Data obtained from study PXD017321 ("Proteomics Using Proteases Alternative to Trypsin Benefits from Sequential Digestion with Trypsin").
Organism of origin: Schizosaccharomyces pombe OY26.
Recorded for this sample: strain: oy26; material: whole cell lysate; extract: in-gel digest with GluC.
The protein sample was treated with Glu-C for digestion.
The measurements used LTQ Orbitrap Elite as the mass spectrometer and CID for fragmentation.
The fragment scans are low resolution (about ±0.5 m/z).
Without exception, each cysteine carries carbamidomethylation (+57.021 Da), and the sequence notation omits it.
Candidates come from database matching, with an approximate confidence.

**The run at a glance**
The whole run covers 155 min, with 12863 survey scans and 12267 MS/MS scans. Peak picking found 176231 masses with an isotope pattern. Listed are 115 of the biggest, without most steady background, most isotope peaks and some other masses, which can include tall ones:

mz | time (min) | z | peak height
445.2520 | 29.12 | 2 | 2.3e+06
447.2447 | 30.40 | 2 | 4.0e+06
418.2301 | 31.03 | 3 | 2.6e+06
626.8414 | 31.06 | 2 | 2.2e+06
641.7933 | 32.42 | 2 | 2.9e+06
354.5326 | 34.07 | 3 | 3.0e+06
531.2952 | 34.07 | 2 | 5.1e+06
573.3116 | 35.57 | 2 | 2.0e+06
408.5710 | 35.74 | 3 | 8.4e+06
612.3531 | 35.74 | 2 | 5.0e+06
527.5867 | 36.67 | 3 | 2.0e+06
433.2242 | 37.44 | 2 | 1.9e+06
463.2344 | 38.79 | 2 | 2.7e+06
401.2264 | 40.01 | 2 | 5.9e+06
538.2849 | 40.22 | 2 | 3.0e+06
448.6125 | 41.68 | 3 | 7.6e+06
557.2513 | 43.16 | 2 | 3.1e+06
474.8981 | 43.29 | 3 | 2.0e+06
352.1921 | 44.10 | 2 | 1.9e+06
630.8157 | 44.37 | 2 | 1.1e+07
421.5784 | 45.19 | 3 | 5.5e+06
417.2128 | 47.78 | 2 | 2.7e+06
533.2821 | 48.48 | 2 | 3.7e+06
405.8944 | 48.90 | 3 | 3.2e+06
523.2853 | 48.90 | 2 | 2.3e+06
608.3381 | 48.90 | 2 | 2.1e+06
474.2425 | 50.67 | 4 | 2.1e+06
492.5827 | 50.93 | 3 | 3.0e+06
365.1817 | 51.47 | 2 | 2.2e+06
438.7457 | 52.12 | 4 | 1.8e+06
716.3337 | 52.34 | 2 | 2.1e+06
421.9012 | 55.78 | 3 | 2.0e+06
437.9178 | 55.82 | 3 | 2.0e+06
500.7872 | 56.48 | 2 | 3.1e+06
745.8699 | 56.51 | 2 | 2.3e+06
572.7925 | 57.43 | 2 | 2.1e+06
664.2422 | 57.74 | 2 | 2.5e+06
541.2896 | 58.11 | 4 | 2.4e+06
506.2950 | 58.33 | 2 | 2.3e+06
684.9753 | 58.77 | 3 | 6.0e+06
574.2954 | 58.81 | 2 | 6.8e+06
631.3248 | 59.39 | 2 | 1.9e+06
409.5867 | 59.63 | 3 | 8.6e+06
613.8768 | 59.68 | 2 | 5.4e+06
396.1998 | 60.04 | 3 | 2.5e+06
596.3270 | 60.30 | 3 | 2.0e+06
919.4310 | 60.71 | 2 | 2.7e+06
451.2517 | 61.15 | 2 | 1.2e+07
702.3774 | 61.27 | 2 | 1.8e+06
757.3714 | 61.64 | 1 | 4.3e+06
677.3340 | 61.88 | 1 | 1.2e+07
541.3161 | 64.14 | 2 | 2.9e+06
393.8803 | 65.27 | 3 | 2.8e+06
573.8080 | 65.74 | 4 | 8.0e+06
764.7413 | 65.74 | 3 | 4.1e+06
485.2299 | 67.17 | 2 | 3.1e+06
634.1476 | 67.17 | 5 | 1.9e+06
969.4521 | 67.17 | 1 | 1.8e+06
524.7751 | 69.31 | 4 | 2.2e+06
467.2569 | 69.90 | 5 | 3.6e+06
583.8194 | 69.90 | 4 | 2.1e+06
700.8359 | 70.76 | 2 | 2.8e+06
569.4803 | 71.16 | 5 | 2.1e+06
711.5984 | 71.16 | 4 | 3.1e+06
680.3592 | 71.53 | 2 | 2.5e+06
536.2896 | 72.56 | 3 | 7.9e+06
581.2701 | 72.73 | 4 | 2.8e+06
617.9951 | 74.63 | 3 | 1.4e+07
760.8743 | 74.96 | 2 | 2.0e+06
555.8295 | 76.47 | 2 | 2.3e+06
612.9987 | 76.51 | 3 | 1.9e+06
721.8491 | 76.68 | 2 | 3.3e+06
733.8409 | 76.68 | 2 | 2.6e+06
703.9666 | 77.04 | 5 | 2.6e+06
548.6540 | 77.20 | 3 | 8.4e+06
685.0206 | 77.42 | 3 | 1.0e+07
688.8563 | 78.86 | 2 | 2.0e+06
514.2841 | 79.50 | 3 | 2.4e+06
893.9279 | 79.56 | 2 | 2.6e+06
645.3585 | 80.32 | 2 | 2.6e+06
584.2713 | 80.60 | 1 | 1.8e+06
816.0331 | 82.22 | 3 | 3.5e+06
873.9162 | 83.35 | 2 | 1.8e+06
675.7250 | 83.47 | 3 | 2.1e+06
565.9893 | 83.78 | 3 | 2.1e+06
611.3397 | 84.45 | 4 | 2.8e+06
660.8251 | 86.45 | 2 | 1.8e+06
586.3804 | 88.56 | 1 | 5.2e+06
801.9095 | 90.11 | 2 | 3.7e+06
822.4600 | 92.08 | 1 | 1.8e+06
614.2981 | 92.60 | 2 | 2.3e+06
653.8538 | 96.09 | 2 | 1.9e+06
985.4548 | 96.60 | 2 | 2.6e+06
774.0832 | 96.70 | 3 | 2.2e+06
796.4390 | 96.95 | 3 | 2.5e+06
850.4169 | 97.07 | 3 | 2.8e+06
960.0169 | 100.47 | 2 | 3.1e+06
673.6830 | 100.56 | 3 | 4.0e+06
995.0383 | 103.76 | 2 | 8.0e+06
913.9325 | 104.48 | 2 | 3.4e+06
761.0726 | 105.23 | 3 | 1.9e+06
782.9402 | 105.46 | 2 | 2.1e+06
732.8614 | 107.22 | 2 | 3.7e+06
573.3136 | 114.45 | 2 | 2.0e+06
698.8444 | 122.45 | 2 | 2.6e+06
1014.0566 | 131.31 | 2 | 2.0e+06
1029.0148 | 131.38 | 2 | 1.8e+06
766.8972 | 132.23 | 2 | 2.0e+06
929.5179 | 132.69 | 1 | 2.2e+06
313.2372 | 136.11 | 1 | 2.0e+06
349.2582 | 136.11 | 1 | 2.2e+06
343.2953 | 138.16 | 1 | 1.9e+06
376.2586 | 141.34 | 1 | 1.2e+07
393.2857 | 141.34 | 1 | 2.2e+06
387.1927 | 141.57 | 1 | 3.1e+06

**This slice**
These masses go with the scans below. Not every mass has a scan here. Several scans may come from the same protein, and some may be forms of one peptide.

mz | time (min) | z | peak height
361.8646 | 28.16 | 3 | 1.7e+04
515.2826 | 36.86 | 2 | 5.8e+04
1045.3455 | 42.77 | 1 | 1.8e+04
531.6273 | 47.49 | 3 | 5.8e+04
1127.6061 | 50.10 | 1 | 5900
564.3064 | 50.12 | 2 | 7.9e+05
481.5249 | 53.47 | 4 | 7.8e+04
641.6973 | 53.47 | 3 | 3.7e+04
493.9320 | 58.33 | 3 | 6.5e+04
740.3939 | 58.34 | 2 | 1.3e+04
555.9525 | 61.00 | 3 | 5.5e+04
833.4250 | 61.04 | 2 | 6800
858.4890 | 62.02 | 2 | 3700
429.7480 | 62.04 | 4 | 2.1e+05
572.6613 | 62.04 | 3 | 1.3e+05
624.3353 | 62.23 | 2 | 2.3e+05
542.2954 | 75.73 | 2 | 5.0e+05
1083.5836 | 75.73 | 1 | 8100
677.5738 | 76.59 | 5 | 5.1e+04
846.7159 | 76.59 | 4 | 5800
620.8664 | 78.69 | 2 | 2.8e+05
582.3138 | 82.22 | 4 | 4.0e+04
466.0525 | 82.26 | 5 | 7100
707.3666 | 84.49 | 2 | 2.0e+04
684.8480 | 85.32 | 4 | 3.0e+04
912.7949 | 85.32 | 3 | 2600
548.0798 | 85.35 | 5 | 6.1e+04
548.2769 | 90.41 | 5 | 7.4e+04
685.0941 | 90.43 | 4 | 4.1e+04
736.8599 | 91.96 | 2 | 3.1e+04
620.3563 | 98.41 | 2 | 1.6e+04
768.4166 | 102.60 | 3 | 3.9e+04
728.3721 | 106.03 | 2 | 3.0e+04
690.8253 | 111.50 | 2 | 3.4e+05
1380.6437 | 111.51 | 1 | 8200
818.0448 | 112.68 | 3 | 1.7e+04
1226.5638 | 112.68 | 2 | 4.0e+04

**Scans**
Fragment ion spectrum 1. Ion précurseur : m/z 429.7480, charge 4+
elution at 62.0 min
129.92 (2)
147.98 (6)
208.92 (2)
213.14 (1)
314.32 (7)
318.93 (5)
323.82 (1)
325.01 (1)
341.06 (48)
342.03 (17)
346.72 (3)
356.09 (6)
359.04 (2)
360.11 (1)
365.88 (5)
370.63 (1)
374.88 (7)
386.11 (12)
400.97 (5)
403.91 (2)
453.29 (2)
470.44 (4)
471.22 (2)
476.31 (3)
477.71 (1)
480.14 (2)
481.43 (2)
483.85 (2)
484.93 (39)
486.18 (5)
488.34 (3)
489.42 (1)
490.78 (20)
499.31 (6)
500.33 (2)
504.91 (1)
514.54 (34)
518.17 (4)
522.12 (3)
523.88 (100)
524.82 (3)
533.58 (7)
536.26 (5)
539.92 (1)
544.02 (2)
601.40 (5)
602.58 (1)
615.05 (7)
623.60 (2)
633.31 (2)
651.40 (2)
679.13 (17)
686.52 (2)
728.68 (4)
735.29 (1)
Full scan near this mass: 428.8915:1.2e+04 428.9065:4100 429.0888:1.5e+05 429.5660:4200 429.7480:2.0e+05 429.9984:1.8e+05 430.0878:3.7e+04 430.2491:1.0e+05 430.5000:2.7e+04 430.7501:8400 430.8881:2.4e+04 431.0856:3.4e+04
Peptide matches:
1. VQRDIKEVPYKIVE: 0.99
Source protein: Iron-sulfur cluster biogenesis chaperone, mitochondrial (ssc1, P22774)
What each peak is: y1+ = 147.98, b8++ = 484.93, y4+ = 488.34, y4+ M+1 = 489.42, b12+++ = 490.78, b4+ = 499.31, b4+ M+1 = 500.33, b13+++ = 523.88, b10++ = 615.05, b11++ = 679.13

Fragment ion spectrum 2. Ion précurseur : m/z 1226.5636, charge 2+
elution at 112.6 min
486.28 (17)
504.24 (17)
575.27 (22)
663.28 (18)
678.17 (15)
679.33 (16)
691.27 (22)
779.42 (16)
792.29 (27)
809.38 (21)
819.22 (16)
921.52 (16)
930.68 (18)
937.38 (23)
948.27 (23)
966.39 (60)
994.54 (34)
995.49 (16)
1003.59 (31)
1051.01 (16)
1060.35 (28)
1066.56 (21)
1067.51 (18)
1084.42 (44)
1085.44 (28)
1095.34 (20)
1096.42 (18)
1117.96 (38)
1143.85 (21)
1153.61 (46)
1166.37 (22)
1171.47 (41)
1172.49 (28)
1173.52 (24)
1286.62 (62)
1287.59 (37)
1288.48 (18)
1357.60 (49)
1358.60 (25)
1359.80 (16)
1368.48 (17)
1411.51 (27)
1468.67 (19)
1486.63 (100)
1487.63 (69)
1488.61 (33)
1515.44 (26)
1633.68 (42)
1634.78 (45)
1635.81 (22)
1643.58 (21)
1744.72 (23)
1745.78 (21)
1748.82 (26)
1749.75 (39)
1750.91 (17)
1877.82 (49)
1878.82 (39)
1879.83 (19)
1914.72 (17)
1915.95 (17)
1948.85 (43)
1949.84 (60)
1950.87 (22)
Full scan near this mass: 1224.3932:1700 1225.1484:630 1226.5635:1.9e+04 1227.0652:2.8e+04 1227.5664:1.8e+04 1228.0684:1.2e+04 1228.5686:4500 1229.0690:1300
Peptide matches:
1. LFNYGLTKFSDAEFDEAGIDAE: 0.99
Source protein: Protein rds1 (rds1, P53693)
What each peak is: y5+ = 504.24, y6+ = 575.27, b12++ = 679.33, b6-NH3+ = 691.27, b7-NH3+ = 792.29, b7+ = 809.38, y8+ = 819.22, b8+ = 937.38, y9-H2O+ = 948.27, y9+ = 966.39, b18++ = 1003.59, b9-H2O+ = 1066.56, b9+ = 1084.42, b9+ M+1 = 1085.44, y10+ = 1095.34, b20++ = 1117.96, y11+ = 1166.37, b10+ = 1171.47, b10+ M+1 = 1172.49, b11+ = 1286.62, b11+ M+1 = 1287.59, b12+ = 1357.60, b12+ M+1 = 1358.60, y13+ = 1368.48, b13-H2O+ = 1468.67, b13+ = 1486.63, b13+ M+1 = 1487.63, y14+ = 1515.44, b14+ = 1633.68, b14+ M+1 = 1634.78, y15+ = 1643.58, y16+ = 1744.72, y16+ M+1 = 1745.78, b15+ = 1748.82, b16+ = 1877.82, b16+ M+1 = 1878.82, y18+ = 1914.72, b17+ = 1948.85, b17+ M+1 = 1949.84

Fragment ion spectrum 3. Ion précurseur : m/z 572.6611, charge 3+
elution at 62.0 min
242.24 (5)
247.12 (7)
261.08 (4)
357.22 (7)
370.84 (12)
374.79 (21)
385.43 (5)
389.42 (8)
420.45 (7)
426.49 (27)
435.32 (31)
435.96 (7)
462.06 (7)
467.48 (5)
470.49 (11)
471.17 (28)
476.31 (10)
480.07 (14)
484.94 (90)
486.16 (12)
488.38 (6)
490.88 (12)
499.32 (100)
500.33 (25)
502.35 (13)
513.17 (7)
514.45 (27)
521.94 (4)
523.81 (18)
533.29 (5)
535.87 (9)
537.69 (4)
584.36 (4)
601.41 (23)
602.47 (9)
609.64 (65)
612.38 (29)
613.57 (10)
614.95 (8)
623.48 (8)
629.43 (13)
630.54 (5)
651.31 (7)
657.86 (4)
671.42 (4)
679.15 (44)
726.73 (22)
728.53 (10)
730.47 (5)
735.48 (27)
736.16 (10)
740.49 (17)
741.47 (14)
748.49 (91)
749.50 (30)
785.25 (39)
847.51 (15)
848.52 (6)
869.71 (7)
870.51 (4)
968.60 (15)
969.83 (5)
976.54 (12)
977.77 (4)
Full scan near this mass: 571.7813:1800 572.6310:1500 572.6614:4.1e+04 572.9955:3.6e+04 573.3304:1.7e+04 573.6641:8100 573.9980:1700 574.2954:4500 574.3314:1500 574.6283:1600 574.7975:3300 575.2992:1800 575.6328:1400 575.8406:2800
The same neutral mass as scan 1, in a different charge state and at about the same time. Recurring here: scan 1's b4+, b8++, b10++, b11++ and y4+.
Peptide matches:
1. VQRDIKEVPYKIVE: 0.99
Source protein: Iron-sulfur cluster biogenesis chaperone, mitochondrial (ssc1, P22774)
What each peak is: y2+ = 247.12, b6++ = 370.84, y6++ = 374.79, b7-H2O++ = 426.49, b7++ = 435.32, b8++ = 484.94, y4+ = 488.38, b4+ = 499.32, b4+ M+1 = 500.33, b9++ = 533.29, a5+ = 584.36, y10++ = 609.64, b5+ = 612.38, b5+ M+1 = 613.57, b10++ = 614.95, y5+ = 651.31, b11++ = 679.15, y6-H2O+ = 730.47, b12++ = 735.48, b6+ = 740.49, y6+ = 748.49, y6+ M+1 = 749.50, b13++ = 785.25, y7+ = 847.51, y7+ M+1 = 848.52, b8+ = 968.60, y8+ = 976.54

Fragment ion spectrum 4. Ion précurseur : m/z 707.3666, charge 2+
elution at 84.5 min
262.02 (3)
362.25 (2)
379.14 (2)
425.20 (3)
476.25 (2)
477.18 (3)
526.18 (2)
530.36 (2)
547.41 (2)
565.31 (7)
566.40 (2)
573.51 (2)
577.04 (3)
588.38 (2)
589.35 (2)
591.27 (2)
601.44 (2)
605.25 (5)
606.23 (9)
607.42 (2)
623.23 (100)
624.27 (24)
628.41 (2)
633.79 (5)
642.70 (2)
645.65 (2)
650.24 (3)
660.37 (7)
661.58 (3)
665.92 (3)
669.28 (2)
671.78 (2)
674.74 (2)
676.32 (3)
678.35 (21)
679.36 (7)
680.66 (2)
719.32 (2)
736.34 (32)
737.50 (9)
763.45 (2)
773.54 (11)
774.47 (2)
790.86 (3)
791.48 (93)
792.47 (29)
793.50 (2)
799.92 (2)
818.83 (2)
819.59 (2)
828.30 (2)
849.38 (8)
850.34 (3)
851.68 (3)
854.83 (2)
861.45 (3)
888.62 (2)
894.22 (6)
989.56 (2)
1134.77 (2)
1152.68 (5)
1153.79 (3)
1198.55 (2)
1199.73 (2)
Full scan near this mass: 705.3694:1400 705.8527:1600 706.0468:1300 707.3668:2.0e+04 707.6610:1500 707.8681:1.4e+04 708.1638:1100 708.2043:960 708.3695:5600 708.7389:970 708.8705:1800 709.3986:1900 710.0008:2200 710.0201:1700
Peptide matches:
1. SKYSVLLPTYNE: 0.99
Source protein: Dolichol-phosphate mannosyltransferase (dpm1, O14466)
What each peak is: y2+ = 262.02, y3+ = 425.20, y4+ = 526.18, b5+ = 565.31, b5+ M+1 = 566.40, y5-H2O+ = 605.25, y5-NH3+ = 606.23, y5-NH3+ M+1 = 607.42, y5+ = 623.23, y5+ M+1 = 624.27, b6-H2O+ = 660.37, b6+ = 678.35, b6+ M+1 = 679.36, y6+ = 736.34, y6+ M+1 = 737.50, b7-H2O+ = 773.54, b7+ = 791.48, b7+ M+1 = 792.47, y7+ = 849.38, y7+ M+1 = 850.34, b9+ = 989.56, b10+ = 1152.68, b10+ M+1 = 1153.79

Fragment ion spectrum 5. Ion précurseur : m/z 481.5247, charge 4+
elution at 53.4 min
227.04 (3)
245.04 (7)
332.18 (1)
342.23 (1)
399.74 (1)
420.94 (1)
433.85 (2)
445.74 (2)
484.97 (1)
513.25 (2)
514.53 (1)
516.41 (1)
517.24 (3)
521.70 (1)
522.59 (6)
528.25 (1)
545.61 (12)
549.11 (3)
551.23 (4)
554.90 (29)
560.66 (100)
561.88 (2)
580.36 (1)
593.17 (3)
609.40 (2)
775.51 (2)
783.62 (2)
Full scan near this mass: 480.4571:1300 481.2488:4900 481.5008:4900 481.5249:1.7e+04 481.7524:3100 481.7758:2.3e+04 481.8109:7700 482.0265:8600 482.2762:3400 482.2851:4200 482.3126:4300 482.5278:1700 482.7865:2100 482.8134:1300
Peptide matches:
1. GERLVGVSAKRQAVINPE: 0.90
Source protein: Iron-sulfur cluster biogenesis chaperone, mitochondrial (ssc1, P22774)
What each peak is: y2-H2O+ = 227.04, y2+ = 245.04, b16+++ = 560.66

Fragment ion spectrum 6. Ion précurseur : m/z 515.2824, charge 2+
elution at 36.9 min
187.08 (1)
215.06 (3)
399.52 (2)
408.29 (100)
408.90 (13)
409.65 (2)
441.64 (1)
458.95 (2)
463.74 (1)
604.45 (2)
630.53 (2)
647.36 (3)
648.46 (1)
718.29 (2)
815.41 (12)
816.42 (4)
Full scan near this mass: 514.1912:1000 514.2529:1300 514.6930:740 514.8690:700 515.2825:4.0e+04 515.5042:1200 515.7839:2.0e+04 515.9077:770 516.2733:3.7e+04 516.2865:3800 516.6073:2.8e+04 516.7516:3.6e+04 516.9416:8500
Peptide matches:
1. LTPAQKTAAE: 0.99
Source protein: Protein psi1 (psi1, Q09912)
What each peak is: b2+ = 215.06, y8++ = 408.29, y6+ = 647.36, y6+ M+1 = 648.46, y8+ = 815.41, y8+ M+1 = 816.42

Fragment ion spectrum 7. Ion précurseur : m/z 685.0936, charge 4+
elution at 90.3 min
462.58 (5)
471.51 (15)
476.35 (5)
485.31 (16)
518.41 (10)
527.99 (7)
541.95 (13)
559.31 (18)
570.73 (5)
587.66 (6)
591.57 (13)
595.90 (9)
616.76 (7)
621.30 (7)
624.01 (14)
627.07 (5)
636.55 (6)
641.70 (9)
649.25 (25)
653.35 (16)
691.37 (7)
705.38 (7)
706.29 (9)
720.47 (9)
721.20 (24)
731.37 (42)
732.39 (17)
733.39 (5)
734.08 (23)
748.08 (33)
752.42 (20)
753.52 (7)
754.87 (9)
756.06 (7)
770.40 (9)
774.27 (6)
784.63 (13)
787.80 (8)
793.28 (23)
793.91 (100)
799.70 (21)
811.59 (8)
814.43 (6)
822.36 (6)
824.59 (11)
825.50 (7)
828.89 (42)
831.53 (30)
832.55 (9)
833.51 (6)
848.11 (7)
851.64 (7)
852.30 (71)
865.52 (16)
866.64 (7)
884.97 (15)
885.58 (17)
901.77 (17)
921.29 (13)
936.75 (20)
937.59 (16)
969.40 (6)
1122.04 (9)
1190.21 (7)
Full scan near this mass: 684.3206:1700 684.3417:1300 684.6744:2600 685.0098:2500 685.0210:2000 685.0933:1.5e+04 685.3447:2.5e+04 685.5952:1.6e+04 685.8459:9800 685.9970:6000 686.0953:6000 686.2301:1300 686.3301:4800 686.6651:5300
Peptide matches:
1. VRSTN[Deamidated]GDTHLGGEDFDVALVRHIVE: 0.95
Source protein: Iron-sulfur cluster biogenesis chaperone, mitochondrial (ssc1, P22774)
What each peak is: b9++ = 485.31, y9++ = 518.41, b10++ = 541.95, b5+ = 559.31, y5+ = 653.35, b7+ = 731.37, b7+ M+1 = 732.39, b21+++ = 748.08, y6+ = 752.42, y6+ M+1 = 753.52, b8-H2O+ = 814.43, y15++ = 828.89, b23+++ = 831.53, b16++ = 852.30, y7+ = 865.52, y7+ M+1 = 866.64, y16++ = 884.97, b9+ = 969.40

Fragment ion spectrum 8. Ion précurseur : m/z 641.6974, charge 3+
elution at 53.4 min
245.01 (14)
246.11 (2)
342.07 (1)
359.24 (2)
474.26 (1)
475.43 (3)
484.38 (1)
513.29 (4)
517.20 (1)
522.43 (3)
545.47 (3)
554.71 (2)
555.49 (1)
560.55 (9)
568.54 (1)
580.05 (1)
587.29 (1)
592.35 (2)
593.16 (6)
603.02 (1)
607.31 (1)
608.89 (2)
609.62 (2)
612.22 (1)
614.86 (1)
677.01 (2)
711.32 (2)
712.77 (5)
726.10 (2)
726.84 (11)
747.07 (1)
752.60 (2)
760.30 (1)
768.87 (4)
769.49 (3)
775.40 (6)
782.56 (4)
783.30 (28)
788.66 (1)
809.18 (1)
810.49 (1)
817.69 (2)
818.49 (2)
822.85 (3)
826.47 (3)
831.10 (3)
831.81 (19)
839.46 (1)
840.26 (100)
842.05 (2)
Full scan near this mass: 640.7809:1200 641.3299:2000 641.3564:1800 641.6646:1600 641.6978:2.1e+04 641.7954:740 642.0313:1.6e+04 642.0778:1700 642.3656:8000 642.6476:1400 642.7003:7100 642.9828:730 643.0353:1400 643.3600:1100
Peptide matches:
1. GERLVGVSAKRQAVINPE: 0.90
Source protein: Iron-sulfur cluster biogenesis chaperone, mitochondrial (ssc1, P22774)
What each peak is: y2+ = 245.01, b16+++ = 560.55, b7+ = 711.32, b14++ = 726.84, b15++ = 783.30, b16-H2O++ = 831.10, b16-NH3++ = 831.81, b16++ = 840.26

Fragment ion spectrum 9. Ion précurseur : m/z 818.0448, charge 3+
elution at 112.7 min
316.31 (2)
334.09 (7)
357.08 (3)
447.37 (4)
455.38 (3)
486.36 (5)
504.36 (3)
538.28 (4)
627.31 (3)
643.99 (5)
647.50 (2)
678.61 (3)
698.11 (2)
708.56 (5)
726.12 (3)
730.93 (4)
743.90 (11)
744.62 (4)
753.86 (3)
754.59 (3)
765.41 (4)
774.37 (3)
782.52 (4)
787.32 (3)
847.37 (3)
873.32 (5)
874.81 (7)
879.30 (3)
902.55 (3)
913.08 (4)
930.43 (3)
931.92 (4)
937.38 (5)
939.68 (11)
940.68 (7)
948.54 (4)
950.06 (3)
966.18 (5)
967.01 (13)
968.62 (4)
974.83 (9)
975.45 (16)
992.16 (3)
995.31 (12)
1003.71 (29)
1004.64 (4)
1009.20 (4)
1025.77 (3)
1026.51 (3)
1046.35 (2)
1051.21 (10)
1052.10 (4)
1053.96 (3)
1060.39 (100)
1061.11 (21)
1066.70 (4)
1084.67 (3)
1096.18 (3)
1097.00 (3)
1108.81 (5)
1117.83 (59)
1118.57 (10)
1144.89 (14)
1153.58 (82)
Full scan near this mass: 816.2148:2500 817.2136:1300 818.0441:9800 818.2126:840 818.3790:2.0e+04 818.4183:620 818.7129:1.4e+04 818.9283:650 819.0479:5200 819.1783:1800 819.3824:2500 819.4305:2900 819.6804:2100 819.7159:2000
The same neutral mass as scan 2, at another charge and at about the same time. The peaks in common include that scan's b8+, b18++ and b20++.
Peptide matches:
1. LFNYGLTKFSDAEFDEAGIDAE: 0.99
Source protein: Protein rds1 (rds1, P53693)
What each peak is: y3+ = 334.09, b3-H2O+ = 357.08, b4+ = 538.28, b13++ = 743.90, b15++ = 874.81, b8+ = 937.38, b16++ = 939.68, b17++ = 975.45, b18++ = 1003.71, b19-H2O++ = 1051.21, b19++ = 1060.39, b20++ = 1117.83

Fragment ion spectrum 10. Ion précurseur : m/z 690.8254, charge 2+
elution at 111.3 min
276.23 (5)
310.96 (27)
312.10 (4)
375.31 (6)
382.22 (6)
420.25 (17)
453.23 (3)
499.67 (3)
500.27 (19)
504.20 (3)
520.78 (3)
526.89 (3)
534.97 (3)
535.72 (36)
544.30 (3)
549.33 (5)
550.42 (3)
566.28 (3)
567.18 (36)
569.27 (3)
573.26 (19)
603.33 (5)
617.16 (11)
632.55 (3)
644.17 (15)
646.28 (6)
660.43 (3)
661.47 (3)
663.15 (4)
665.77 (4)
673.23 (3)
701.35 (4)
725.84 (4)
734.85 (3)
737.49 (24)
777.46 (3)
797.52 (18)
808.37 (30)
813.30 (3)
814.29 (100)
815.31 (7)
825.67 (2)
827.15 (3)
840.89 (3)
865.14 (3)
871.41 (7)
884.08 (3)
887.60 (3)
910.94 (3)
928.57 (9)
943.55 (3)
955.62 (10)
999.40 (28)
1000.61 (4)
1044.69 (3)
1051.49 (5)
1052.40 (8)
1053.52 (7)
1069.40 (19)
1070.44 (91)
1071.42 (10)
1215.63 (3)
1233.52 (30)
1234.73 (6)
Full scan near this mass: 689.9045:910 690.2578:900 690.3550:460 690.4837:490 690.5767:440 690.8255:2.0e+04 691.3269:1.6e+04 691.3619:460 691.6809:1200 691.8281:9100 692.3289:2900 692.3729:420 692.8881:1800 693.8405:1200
Peptide matches:
1. DPVNFAGIGGAAYE: 0.99
Source protein: Protein rds1 (rds1, P53693)
What each peak is: y2+ = 310.96, y3+ = 382.22, y4+ = 453.23, y6+ = 567.18, b5+ = 573.26, b6+ = 644.17, a7+ = 673.23, b7+ = 701.35, y8+ = 737.49, b8-NH3+ = 797.52, y9+ = 808.37, b8+ = 814.29, b8+ M+1 = 815.31, b9+ = 871.41, b10+ = 928.57, y10+ = 955.62, b11+ = 999.40, y11-H2O+ = 1051.49, y11+ = 1069.40, b12+ = 1070.44, b12+ M+1 = 1071.42, b13-H2O+ = 1215.63, b13+ = 1233.52

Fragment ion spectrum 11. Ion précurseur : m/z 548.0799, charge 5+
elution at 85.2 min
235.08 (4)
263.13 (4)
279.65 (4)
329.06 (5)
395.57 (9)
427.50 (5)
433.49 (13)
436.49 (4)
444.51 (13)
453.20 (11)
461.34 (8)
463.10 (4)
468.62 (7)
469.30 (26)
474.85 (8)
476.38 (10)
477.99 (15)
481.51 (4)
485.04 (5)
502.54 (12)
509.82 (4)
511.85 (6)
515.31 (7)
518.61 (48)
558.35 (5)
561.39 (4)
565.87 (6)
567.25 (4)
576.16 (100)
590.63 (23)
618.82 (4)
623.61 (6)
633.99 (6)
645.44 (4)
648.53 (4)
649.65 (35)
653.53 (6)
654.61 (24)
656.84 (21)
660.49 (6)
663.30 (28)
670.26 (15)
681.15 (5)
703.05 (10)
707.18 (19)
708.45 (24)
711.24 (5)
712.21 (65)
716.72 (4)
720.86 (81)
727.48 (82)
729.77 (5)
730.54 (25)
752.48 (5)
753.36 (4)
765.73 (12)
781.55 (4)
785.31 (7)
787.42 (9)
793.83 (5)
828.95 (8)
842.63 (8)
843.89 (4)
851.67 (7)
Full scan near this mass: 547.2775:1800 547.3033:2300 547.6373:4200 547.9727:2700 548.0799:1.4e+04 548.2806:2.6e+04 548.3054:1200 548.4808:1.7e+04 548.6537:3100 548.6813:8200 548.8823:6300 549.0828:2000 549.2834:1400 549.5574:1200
Peptide matches:
1. VRSTNGDTHLGGEDFDVALVRHIVE: 0.99
Source protein: Iron-sulfur cluster biogenesis chaperone, mitochondrial (ssc1, P22774)
What each peak is: y7++ = 433.49, y9++ = 518.61, b5+ = 558.35, y10++ = 576.16, y16+++ = 590.63, y11++ = 649.65, b13++ = 663.30, y12++ = 707.18, b7-H2O+ or b14-NH3++ = 712.21, y20+++ = 727.48, b7+ = 730.54, y6+ = 752.48

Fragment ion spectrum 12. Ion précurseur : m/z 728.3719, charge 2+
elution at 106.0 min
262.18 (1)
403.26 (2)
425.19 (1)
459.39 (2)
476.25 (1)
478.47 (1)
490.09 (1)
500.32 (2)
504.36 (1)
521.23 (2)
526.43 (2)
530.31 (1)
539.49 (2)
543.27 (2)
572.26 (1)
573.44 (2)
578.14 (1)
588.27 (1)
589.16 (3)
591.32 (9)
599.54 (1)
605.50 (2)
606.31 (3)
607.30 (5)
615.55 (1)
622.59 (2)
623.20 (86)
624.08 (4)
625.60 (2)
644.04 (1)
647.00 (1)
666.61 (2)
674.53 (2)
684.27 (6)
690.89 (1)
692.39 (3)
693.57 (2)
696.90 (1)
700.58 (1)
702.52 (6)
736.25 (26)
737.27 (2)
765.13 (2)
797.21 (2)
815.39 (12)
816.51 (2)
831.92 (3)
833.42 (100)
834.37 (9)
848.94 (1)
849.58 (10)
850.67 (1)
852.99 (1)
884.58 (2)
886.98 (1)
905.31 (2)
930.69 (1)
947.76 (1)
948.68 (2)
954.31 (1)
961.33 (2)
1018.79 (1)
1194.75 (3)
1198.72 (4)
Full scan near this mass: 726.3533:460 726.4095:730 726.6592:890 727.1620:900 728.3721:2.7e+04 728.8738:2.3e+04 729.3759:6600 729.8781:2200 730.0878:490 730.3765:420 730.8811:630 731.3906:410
Relative to scan 4, this peptide measures about 42.01 Da heavier. Recurring here: that scan's y5+, y6+ and y7+. Shifted by that mass: that scan's b5+ to 607.30, b7+ to 833.42, b10+ to 1194.75.
Peptide matches:
1. [Acetyl]-SKYSVLLPTYNE: 0.99
Source protein: Dolichol-phosphate mannosyltransferase (dpm1, O14466)
What each peak is: y5-NH3+ = 606.31, b5+ = 607.30, y5+ = 623.20, y5+ M+1 = 624.08, a6+ = 692.39, b6-H2O+ = 702.52, y6+ = 736.25, y6+ M+1 = 737.27, b7-H2O+ = 815.39, b7+ = 833.42, b7+ M+1 = 834.37, y7+ = 849.58, y7+ M+1 = 850.67, y8+ = 948.68, b10+ = 1194.75, y10+ = 1198.72

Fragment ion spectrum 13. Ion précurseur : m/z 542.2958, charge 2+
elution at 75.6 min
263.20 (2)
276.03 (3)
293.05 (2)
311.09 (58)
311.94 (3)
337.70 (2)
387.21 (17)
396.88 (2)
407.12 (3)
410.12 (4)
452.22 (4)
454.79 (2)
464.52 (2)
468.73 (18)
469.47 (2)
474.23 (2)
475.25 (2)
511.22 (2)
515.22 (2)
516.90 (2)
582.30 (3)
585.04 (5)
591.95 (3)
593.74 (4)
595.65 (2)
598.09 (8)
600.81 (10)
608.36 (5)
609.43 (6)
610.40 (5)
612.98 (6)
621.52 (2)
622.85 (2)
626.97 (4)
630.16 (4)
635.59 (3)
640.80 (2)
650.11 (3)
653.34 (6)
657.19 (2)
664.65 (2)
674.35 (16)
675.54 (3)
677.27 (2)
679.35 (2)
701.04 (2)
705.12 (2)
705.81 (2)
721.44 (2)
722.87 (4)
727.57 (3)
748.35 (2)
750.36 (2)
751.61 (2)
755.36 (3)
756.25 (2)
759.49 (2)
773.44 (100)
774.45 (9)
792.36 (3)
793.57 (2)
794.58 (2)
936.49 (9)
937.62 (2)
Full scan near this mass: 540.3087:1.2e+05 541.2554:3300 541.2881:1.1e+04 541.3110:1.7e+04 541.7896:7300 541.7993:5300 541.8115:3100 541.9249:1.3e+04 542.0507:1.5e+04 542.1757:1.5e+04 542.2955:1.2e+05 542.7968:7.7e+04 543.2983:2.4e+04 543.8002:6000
Peptide matches:
1. HVVAGPLVYE: 0.99
Source protein: Protein rds1 (rds1, P53693)
What each peak is: y2+ = 311.09, b8++ = 387.21, b4+ = 407.12, y3+ = 410.12, b9++ = 468.73, b7+ = 674.35, b7+ M+1 = 675.54, y6+ = 677.27, y7+ = 748.35, b8-H2O+ = 755.36, b8+ = 773.44, b8+ M+1 = 774.45, b9+ = 936.49, b9+ M+1 = 937.62

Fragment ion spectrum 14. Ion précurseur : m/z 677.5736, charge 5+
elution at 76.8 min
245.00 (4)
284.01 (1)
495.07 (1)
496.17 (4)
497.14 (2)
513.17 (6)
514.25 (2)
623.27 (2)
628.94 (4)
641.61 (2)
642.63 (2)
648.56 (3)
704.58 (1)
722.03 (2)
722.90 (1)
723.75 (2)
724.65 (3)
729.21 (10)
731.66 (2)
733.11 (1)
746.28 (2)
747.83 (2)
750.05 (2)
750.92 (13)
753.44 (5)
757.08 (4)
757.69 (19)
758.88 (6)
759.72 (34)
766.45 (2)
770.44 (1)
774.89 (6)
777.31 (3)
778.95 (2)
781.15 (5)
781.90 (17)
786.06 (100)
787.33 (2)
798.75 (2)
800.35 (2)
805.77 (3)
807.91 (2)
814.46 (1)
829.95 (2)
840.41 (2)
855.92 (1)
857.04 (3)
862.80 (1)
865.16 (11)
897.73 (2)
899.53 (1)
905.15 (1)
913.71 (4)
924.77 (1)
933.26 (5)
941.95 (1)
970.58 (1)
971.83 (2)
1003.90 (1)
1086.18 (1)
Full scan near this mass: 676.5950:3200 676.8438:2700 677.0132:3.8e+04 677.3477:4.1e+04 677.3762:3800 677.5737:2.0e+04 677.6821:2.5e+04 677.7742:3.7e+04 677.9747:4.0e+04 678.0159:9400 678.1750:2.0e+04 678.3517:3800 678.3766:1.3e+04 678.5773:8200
Peptide matches:
1. GTRTTPSVVAFTKDGERLVGVSAKRQAVINPE: 0.90
Source protein: Iron-sulfur cluster biogenesis chaperone, mitochondrial (ssc1, P22774)
What each peak is: y2+ = 245.00, y7-NH3+ = 753.44, b15++ = 759.72, b8+ = 800.35

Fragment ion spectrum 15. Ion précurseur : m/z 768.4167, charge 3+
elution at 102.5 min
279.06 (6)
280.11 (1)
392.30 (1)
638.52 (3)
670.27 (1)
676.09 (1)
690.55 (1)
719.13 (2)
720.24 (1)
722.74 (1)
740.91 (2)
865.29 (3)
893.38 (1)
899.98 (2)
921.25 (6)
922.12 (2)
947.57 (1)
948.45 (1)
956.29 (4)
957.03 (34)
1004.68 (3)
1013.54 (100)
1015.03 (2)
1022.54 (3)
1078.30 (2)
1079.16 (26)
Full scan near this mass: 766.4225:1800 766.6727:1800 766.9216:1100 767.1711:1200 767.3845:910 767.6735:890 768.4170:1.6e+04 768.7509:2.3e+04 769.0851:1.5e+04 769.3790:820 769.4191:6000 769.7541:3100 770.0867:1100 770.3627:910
Peptide matches:
1. KVKGPVIGIDLGTTTSCLAIME: 0.90
Source protein: Iron-sulfur cluster biogenesis chaperone, mitochondrial (ssc1, P22774)
What each peak is: y2+ = 279.06, b18++ = 921.25, b19++ = 957.03, b20++ = 1013.54

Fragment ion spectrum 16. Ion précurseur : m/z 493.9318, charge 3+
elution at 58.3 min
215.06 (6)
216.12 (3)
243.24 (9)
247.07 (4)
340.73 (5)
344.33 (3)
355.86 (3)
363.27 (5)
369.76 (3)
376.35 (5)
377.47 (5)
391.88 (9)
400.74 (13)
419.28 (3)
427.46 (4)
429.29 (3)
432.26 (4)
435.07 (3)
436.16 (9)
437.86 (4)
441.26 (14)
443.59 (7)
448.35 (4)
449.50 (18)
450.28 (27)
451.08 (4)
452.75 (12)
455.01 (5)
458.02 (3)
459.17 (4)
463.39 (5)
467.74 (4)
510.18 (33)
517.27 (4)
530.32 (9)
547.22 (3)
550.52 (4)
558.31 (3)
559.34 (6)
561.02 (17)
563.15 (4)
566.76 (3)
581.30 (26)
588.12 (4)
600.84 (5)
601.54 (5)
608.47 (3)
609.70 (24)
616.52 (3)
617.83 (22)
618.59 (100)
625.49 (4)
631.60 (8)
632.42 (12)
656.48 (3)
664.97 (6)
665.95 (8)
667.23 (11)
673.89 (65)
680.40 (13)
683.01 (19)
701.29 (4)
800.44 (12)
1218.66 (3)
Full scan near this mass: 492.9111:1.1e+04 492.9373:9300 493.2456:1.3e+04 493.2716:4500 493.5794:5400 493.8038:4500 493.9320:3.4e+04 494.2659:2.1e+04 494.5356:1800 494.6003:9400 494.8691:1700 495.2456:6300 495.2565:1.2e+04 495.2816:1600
Peptide matches:
1. GTRTTPSVVAFTKD: 0.99
Source protein: Iron-sulfur cluster biogenesis chaperone, mitochondrial (ssc1, P22774)
What each peak is: y6++ = 340.73, y3+ = 363.27, b8-H2O++ = 391.88, b8++ = 400.74, b9-H2O++ or y12+++ = 441.26, b9++ = 450.28, y4+ = 510.18, b5+ = 517.27, b11++ = 559.34, y5+ = 581.30, b12++ = 609.70, b13++ = 673.89, y6+ = 680.40, b7+ = 701.29, b8+ = 800.44, b12+ = 1218.66

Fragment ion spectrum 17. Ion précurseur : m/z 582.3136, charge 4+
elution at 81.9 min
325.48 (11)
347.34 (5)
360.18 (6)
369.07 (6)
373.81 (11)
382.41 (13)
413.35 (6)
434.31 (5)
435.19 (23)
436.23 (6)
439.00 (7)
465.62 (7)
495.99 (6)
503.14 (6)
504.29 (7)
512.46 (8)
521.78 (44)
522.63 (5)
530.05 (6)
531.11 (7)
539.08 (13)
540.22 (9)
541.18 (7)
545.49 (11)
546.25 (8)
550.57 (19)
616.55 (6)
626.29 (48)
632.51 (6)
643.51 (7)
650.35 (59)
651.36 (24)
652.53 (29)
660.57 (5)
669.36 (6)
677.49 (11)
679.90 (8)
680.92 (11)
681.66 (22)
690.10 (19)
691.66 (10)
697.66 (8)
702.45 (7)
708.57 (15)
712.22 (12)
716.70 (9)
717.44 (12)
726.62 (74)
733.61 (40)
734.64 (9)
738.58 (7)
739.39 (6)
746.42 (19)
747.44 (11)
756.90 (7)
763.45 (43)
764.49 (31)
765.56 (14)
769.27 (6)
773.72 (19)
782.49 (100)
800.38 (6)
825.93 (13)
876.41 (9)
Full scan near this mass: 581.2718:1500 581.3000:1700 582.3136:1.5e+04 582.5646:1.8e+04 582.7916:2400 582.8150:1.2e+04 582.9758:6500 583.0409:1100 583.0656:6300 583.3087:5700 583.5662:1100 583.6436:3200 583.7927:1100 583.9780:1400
Peptide matches:
1. ARGKTYSPSQIGGFILSKMRE: 0.99
Source protein: Iron-sulfur cluster biogenesis chaperone, mitochondrial (ssc1, P22774)
What each peak is: b4+ = 413.35, y3+ = 435.19, y3+ M+1 = 436.23, y8++ = 512.46, y14+++ = 521.78, b10++ = 539.08, y11++ = 626.29, y5+ = 650.35, y5+ M+1 = 651.36, b13++ = 652.53, b6+ = 677.49, y12++ = 690.10, y13++ = 733.61, b7-H2O+ or y6-NH3+ = 746.42, y6+ = 763.45, y15++ = 825.93, y7+ = 876.41

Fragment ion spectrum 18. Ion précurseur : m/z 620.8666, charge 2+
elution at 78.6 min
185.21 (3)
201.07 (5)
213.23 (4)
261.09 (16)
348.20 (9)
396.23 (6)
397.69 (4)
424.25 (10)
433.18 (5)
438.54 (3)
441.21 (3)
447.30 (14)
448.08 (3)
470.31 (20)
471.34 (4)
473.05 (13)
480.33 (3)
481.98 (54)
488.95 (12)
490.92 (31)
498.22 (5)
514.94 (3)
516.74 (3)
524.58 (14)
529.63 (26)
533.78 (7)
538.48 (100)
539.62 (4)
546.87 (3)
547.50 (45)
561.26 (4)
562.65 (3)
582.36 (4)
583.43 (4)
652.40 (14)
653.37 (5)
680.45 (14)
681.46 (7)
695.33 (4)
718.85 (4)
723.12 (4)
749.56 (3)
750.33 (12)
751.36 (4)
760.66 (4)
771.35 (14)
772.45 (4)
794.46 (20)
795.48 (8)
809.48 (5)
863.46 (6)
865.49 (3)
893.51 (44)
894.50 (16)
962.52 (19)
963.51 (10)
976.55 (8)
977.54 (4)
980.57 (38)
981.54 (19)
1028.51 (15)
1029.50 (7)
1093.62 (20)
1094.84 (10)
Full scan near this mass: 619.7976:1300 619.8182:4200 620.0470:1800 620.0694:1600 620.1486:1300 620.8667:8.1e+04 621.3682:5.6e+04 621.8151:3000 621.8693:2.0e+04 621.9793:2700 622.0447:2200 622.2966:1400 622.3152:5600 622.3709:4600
Peptide matches:
1. VITRPLNVSLE: 0.99
Source protein: Protein psi1 (psi1, Q09912)
What each peak is: a2+ = 185.21, b2+ = 213.23, y2+ = 261.09, y3+ = 348.20, y4+ = 447.30, b4+ = 470.31, b4+ M+1 = 471.34, b9++ = 490.92, y9++ = 514.94, b10-H2O++ = 538.48, b10++ = 547.50, y5+ = 561.26, a6+ = 652.40, b6+ = 680.45, b6+ M+1 = 681.46, y7+ = 771.35, y7+ M+1 = 772.45, b7+ = 794.46, b7+ M+1 = 795.48, a8+ = 865.49, b8+ = 893.51, b8+ M+1 = 894.50, b9-H2O+ = 962.52, b9+ = 980.57, b9+ M+1 = 981.54, y9+ = 1028.51, y9+ M+1 = 1029.50, b10+ = 1093.62

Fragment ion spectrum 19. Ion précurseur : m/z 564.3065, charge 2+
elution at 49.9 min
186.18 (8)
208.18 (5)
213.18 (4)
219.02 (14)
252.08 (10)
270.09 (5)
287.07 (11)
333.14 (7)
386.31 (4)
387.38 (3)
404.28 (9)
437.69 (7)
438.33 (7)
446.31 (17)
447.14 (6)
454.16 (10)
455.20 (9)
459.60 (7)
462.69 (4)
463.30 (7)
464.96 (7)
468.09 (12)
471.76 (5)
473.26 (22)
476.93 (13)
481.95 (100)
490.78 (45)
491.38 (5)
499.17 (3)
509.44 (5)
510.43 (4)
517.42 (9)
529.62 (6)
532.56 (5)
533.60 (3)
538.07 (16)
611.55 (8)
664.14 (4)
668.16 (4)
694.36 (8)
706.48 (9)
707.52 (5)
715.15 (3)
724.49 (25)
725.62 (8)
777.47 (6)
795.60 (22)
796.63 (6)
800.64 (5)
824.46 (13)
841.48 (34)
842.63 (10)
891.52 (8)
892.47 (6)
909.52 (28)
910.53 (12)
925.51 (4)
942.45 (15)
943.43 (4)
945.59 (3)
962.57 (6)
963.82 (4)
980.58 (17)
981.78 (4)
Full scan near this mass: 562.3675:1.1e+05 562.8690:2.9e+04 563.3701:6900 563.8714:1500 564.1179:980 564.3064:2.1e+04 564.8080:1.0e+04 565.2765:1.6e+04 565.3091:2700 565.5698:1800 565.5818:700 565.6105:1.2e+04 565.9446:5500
Peptide matches:
1. GQTPKVIANAE: 0.99
Source protein: Iron-sulfur cluster biogenesis chaperone, mitochondrial (ssc1, P22774)
What each peak is: b2+ = 186.18, y2+ = 219.02, b3-NH3+ = 270.09, b3+ = 287.07, y3+ = 333.14, y4+ = 404.28, b10-H2O++ = 481.95, b10++ = 490.78, y5+ = 517.42, b6+ = 611.55, b7-H2O+ = 706.48, b7+ = 724.49, b7+ M+1 = 725.62, b8-H2O+ = 777.47, b8+ = 795.60, b8+ M+1 = 796.63, y8-NH3+ = 824.46, y8+ = 841.48, y8+ M+1 = 842.63, b9-H2O+ = 891.52, b9+ = 909.52, b9+ M+1 = 910.53, y9-NH3+ = 925.51, y9+ = 942.45, y9+ M+1 = 943.43, b10-H2O+ = 962.57, b10+ = 980.58, b10+ M+1 = 981.78

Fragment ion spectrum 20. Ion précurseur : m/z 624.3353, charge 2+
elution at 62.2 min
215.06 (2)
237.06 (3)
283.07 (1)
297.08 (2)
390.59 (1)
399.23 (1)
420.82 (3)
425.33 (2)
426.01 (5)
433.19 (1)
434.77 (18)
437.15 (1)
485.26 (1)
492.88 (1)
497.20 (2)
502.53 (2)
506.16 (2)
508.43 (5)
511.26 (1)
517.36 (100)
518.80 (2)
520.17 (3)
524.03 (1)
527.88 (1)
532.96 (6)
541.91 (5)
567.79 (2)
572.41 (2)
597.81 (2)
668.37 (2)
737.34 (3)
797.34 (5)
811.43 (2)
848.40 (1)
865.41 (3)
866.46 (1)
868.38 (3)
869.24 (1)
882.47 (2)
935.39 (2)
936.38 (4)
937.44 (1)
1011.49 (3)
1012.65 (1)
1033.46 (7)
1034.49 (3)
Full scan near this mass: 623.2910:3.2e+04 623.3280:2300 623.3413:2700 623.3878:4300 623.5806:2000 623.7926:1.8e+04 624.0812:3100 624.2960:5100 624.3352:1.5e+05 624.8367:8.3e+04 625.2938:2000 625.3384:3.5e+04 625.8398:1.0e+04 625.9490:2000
Peptide matches:
1. LTPAQKTAAEAF: 0.99
Source protein: Protein psi1 (psi1, Q09912)
What each peak is: y2+ = 237.06, y10++ = 517.36, b11++ = 541.91, y7+ = 737.34, y9+ = 936.38, y9+ M+1 = 937.44, b10+ = 1011.49, b10+ M+1 = 1012.65, y10+ = 1033.46, y10+ M+1 = 1034.49

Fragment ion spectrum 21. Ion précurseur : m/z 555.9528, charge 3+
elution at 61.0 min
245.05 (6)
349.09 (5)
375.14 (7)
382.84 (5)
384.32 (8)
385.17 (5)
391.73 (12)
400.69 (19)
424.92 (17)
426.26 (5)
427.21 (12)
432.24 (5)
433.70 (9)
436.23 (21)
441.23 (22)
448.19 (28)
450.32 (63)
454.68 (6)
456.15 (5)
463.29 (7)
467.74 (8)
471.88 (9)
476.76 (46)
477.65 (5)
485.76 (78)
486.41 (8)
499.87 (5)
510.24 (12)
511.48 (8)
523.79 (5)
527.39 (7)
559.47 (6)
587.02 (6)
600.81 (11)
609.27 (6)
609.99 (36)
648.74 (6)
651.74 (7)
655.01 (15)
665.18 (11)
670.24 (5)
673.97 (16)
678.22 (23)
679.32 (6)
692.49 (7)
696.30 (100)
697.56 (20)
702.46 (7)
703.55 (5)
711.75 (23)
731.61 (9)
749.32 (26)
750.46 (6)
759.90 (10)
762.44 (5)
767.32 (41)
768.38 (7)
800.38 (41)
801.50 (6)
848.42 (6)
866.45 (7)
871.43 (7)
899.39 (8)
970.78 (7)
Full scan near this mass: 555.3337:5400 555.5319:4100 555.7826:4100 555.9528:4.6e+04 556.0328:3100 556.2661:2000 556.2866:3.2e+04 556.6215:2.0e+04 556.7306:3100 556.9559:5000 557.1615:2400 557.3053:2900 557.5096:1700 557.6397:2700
Against scan 16, this peptide measures about 186.06 Da heavier. The peaks in common include that scan's b8+, b8++, b9++, b11++, b12++ and b13++. Moved by the same mass, divided by the ion's charge: that scan's y4+ to 696.30 (y6+ here), y5+ to 767.32 (y7+ here), y6+ to 866.45 (y8+ here), y6++ to 433.70 (y8++ here).
Peptide matches:
1. GTRTTPSVVAFTKDGE: 0.99
Source protein: Iron-sulfur cluster biogenesis chaperone, mitochondrial (ssc1, P22774)
What each peak is: b8-H2O++ = 391.73, b8++ = 400.69, y8-H2O++ = 424.92, y8++ = 433.70, b9-H2O++ = 441.23, y4+ = 448.19, b9++ = 450.32, b10-H2O++ = 476.76, b10++ = 485.76, b11++ = 559.47, b12-H2O++ = 600.81, b12++ = 609.99, b13++ = 673.97, y6-H2O+ = 678.22, y6+ = 696.30, b14++ = 731.61, y7-H2O+ = 749.32, y7-H2O+ M+1 = 750.46, b15++ = 759.90, y7+ = 767.32, y7+ M+1 = 768.38, b8+ = 800.38, b8+ M+1 = 801.50, y8+ = 866.45, b9+ = 899.39

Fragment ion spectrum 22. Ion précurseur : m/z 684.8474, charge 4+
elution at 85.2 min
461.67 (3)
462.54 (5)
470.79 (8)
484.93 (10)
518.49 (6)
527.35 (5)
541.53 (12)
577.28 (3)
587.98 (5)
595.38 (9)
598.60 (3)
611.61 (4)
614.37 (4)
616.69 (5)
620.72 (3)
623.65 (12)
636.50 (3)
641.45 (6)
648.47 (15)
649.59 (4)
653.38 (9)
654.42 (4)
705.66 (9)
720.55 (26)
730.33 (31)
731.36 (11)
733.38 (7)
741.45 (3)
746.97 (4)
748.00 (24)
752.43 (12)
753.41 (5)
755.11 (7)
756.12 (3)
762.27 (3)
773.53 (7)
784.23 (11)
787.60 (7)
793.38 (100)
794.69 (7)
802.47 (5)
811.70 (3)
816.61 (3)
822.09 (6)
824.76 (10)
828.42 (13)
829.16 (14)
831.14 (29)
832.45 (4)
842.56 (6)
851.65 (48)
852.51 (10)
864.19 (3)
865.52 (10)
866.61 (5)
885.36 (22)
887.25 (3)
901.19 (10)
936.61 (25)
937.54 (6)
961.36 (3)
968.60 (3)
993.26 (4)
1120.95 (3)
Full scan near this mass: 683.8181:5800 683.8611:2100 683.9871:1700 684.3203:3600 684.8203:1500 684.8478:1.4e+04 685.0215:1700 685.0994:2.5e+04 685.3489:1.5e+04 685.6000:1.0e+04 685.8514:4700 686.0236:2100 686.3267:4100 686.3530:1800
Relative to scan 7, this peptide measures about 0.98 Da lighter. Recurring here: that scan's b9++, b10++, y5+, y6+, y7+, y15++ and y16++.
Peptide matches:
1. VRSTNGDTHLGGEDFDVALVRHIVE: 0.99
Source protein: Iron-sulfur cluster biogenesis chaperone, mitochondrial (ssc1, P22774)
What each peak is: b9++ = 484.93, b10++ = 541.53, y5+ = 653.38, y5+ M+1 = 654.42, b14++ = 720.55, b7+ = 730.33, b7+ M+1 = 731.36, y6+ = 752.43, y6+ M+1 = 753.41, y15++ = 828.42, b16++ = 851.65, y7+ = 865.52, y7+ M+1 = 866.61, y16++ = 885.36, b17++ = 901.19, y8+ or b18++ = 936.61, b9+ = 968.60

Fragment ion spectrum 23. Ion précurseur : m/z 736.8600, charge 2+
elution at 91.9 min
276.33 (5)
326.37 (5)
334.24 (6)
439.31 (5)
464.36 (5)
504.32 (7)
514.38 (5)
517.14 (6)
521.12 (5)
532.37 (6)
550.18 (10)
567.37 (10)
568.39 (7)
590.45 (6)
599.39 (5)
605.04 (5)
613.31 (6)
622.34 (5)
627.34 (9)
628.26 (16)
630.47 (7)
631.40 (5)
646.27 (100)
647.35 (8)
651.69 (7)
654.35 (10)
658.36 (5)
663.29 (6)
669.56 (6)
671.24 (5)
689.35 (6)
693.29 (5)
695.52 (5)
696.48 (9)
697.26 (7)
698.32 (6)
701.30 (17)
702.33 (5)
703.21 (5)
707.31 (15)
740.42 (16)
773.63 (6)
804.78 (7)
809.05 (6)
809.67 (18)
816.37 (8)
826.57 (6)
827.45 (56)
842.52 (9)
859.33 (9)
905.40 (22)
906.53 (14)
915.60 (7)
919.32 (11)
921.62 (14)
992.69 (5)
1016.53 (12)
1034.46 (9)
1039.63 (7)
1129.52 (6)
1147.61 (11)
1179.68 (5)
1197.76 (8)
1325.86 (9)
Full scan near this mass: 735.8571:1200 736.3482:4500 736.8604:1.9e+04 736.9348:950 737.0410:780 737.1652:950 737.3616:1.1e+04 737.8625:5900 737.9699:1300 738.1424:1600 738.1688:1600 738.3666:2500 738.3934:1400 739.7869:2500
Peptide matches:
1. IVIIDDASPDGTQE: 0.99
Source protein: Dolichol-phosphate mannosyltransferase (dpm1, O14466)
What each peak is: y2+ = 276.33, b3+ = 326.37, b4+ = 439.31, y6-H2O+ = 628.26, y6+ = 646.27, y6+ M+1 = 647.35, b6+ = 669.56, b7+ = 740.42, b8-H2O+ = 809.67, b8+ = 827.45, y9+ = 919.32, y10-H2O+ = 1016.53, y10+ = 1034.46, b10+ = 1039.63, y11-H2O+ = 1129.52, y11+ = 1147.61, b12-H2O+ = 1179.68, b12+ = 1197.76, b13+ = 1325.86

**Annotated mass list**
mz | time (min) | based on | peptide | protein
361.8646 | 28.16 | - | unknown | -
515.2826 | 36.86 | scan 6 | LTPAQKTAAE | psi1
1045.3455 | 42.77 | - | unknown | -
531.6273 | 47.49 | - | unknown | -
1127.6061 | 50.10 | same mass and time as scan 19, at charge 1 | GQTPKVIANAE | ssc1
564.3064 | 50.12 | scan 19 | GQTPKVIANAE | ssc1
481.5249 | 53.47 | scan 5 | GERLVGVSAKRQAVINPE | ssc1
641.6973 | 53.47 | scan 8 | GERLVGVSAKRQAVINPE | ssc1
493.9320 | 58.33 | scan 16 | GTRTTPSVVAFTKD | ssc1
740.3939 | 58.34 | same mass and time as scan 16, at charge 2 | GTRTTPSVVAFTKD | ssc1
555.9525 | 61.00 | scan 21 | GTRTTPSVVAFTKDGE | ssc1
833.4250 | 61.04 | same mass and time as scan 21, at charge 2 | GTRTTPSVVAFTKDGE | ssc1
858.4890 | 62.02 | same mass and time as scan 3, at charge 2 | VQRDIKEVPYKIVE | ssc1
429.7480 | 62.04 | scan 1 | VQRDIKEVPYKIVE | ssc1
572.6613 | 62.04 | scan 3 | VQRDIKEVPYKIVE | ssc1
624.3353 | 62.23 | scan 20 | LTPAQKTAAEAF | psi1
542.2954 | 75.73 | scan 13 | HVVAGPLVYE | rds1
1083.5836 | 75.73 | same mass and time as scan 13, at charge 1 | HVVAGPLVYE | rds1
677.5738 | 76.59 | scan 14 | GTRTTPSVVAFTKDGERLVGVSAKRQAVINPE | ssc1
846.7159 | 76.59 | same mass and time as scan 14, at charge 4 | GTRTTPSVVAFTKDGERLVGVSAKRQAVINPE | ssc1
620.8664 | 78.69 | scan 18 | VITRPLNVSLE | psi1
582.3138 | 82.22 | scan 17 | ARGKTYSPSQIGGFILSKMRE | ssc1
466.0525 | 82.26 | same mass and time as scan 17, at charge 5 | ARGKTYSPSQIGGFILSKMRE | ssc1
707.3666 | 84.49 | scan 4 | SKYSVLLPTYNE | dpm1
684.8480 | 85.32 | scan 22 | VRSTNGDTHLGGEDFDVALVRHIVE | ssc1
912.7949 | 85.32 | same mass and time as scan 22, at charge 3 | VRSTNGDTHLGGEDFDVALVRHIVE | ssc1
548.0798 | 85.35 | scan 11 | VRSTNGDTHLGGEDFDVALVRHIVE | ssc1
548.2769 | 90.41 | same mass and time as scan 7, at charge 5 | VRSTN[Deamidated]GDTHLGGEDFDVALVRHIVE | ssc1
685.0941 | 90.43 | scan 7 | VRSTN[Deamidated]GDTHLGGEDFDVALVRHIVE | ssc1
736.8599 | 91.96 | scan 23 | IVIIDDASPDGTQE | dpm1
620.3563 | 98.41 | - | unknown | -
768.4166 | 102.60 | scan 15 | KVKGPVIGIDLGTTTSCLAIME | ssc1
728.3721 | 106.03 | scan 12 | [Acetyl]-SKYSVLLPTYNE | dpm1
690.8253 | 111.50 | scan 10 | DPVNFAGIGGAAYE | rds1
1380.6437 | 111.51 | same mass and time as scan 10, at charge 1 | DPVNFAGIGGAAYE | rds1
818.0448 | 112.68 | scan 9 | LFNYGLTKFSDAEFDEAGIDAE | rds1
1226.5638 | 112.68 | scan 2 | LFNYGLTKFSDAEFDEAGIDAE | rds1

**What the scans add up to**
- Scans 1, 3, 5, 7, 8, 11, 14, 15, 16, 17, 19, 21 and 22: 9 peptides of Iron-sulfur cluster biogenesis chaperone, mitochondrial (ssc1, P22774). These scans cover residues 47-111, 130-143, 153-173 and 261-285 of its 674 residues.
- Scans 2, 9, 10 and 13: 3 peptides of Protein rds1 (rds1, P53693). These scans cover residues 25-38, 95-116 and 391-400 of its 402 residues.
- Scans 4, 12 and 23: 2 peptides of Dolichol-phosphate mannosyltransferase (dpm1, O14466). These scans cover residues 2-13 and 37-50 of its 236 residues.
- Scans 6, 18 and 20: 3 peptides of Protein psi1 (psi1, Q09912). These scans cover residues 206-216 and 368-379 of its 379 residues.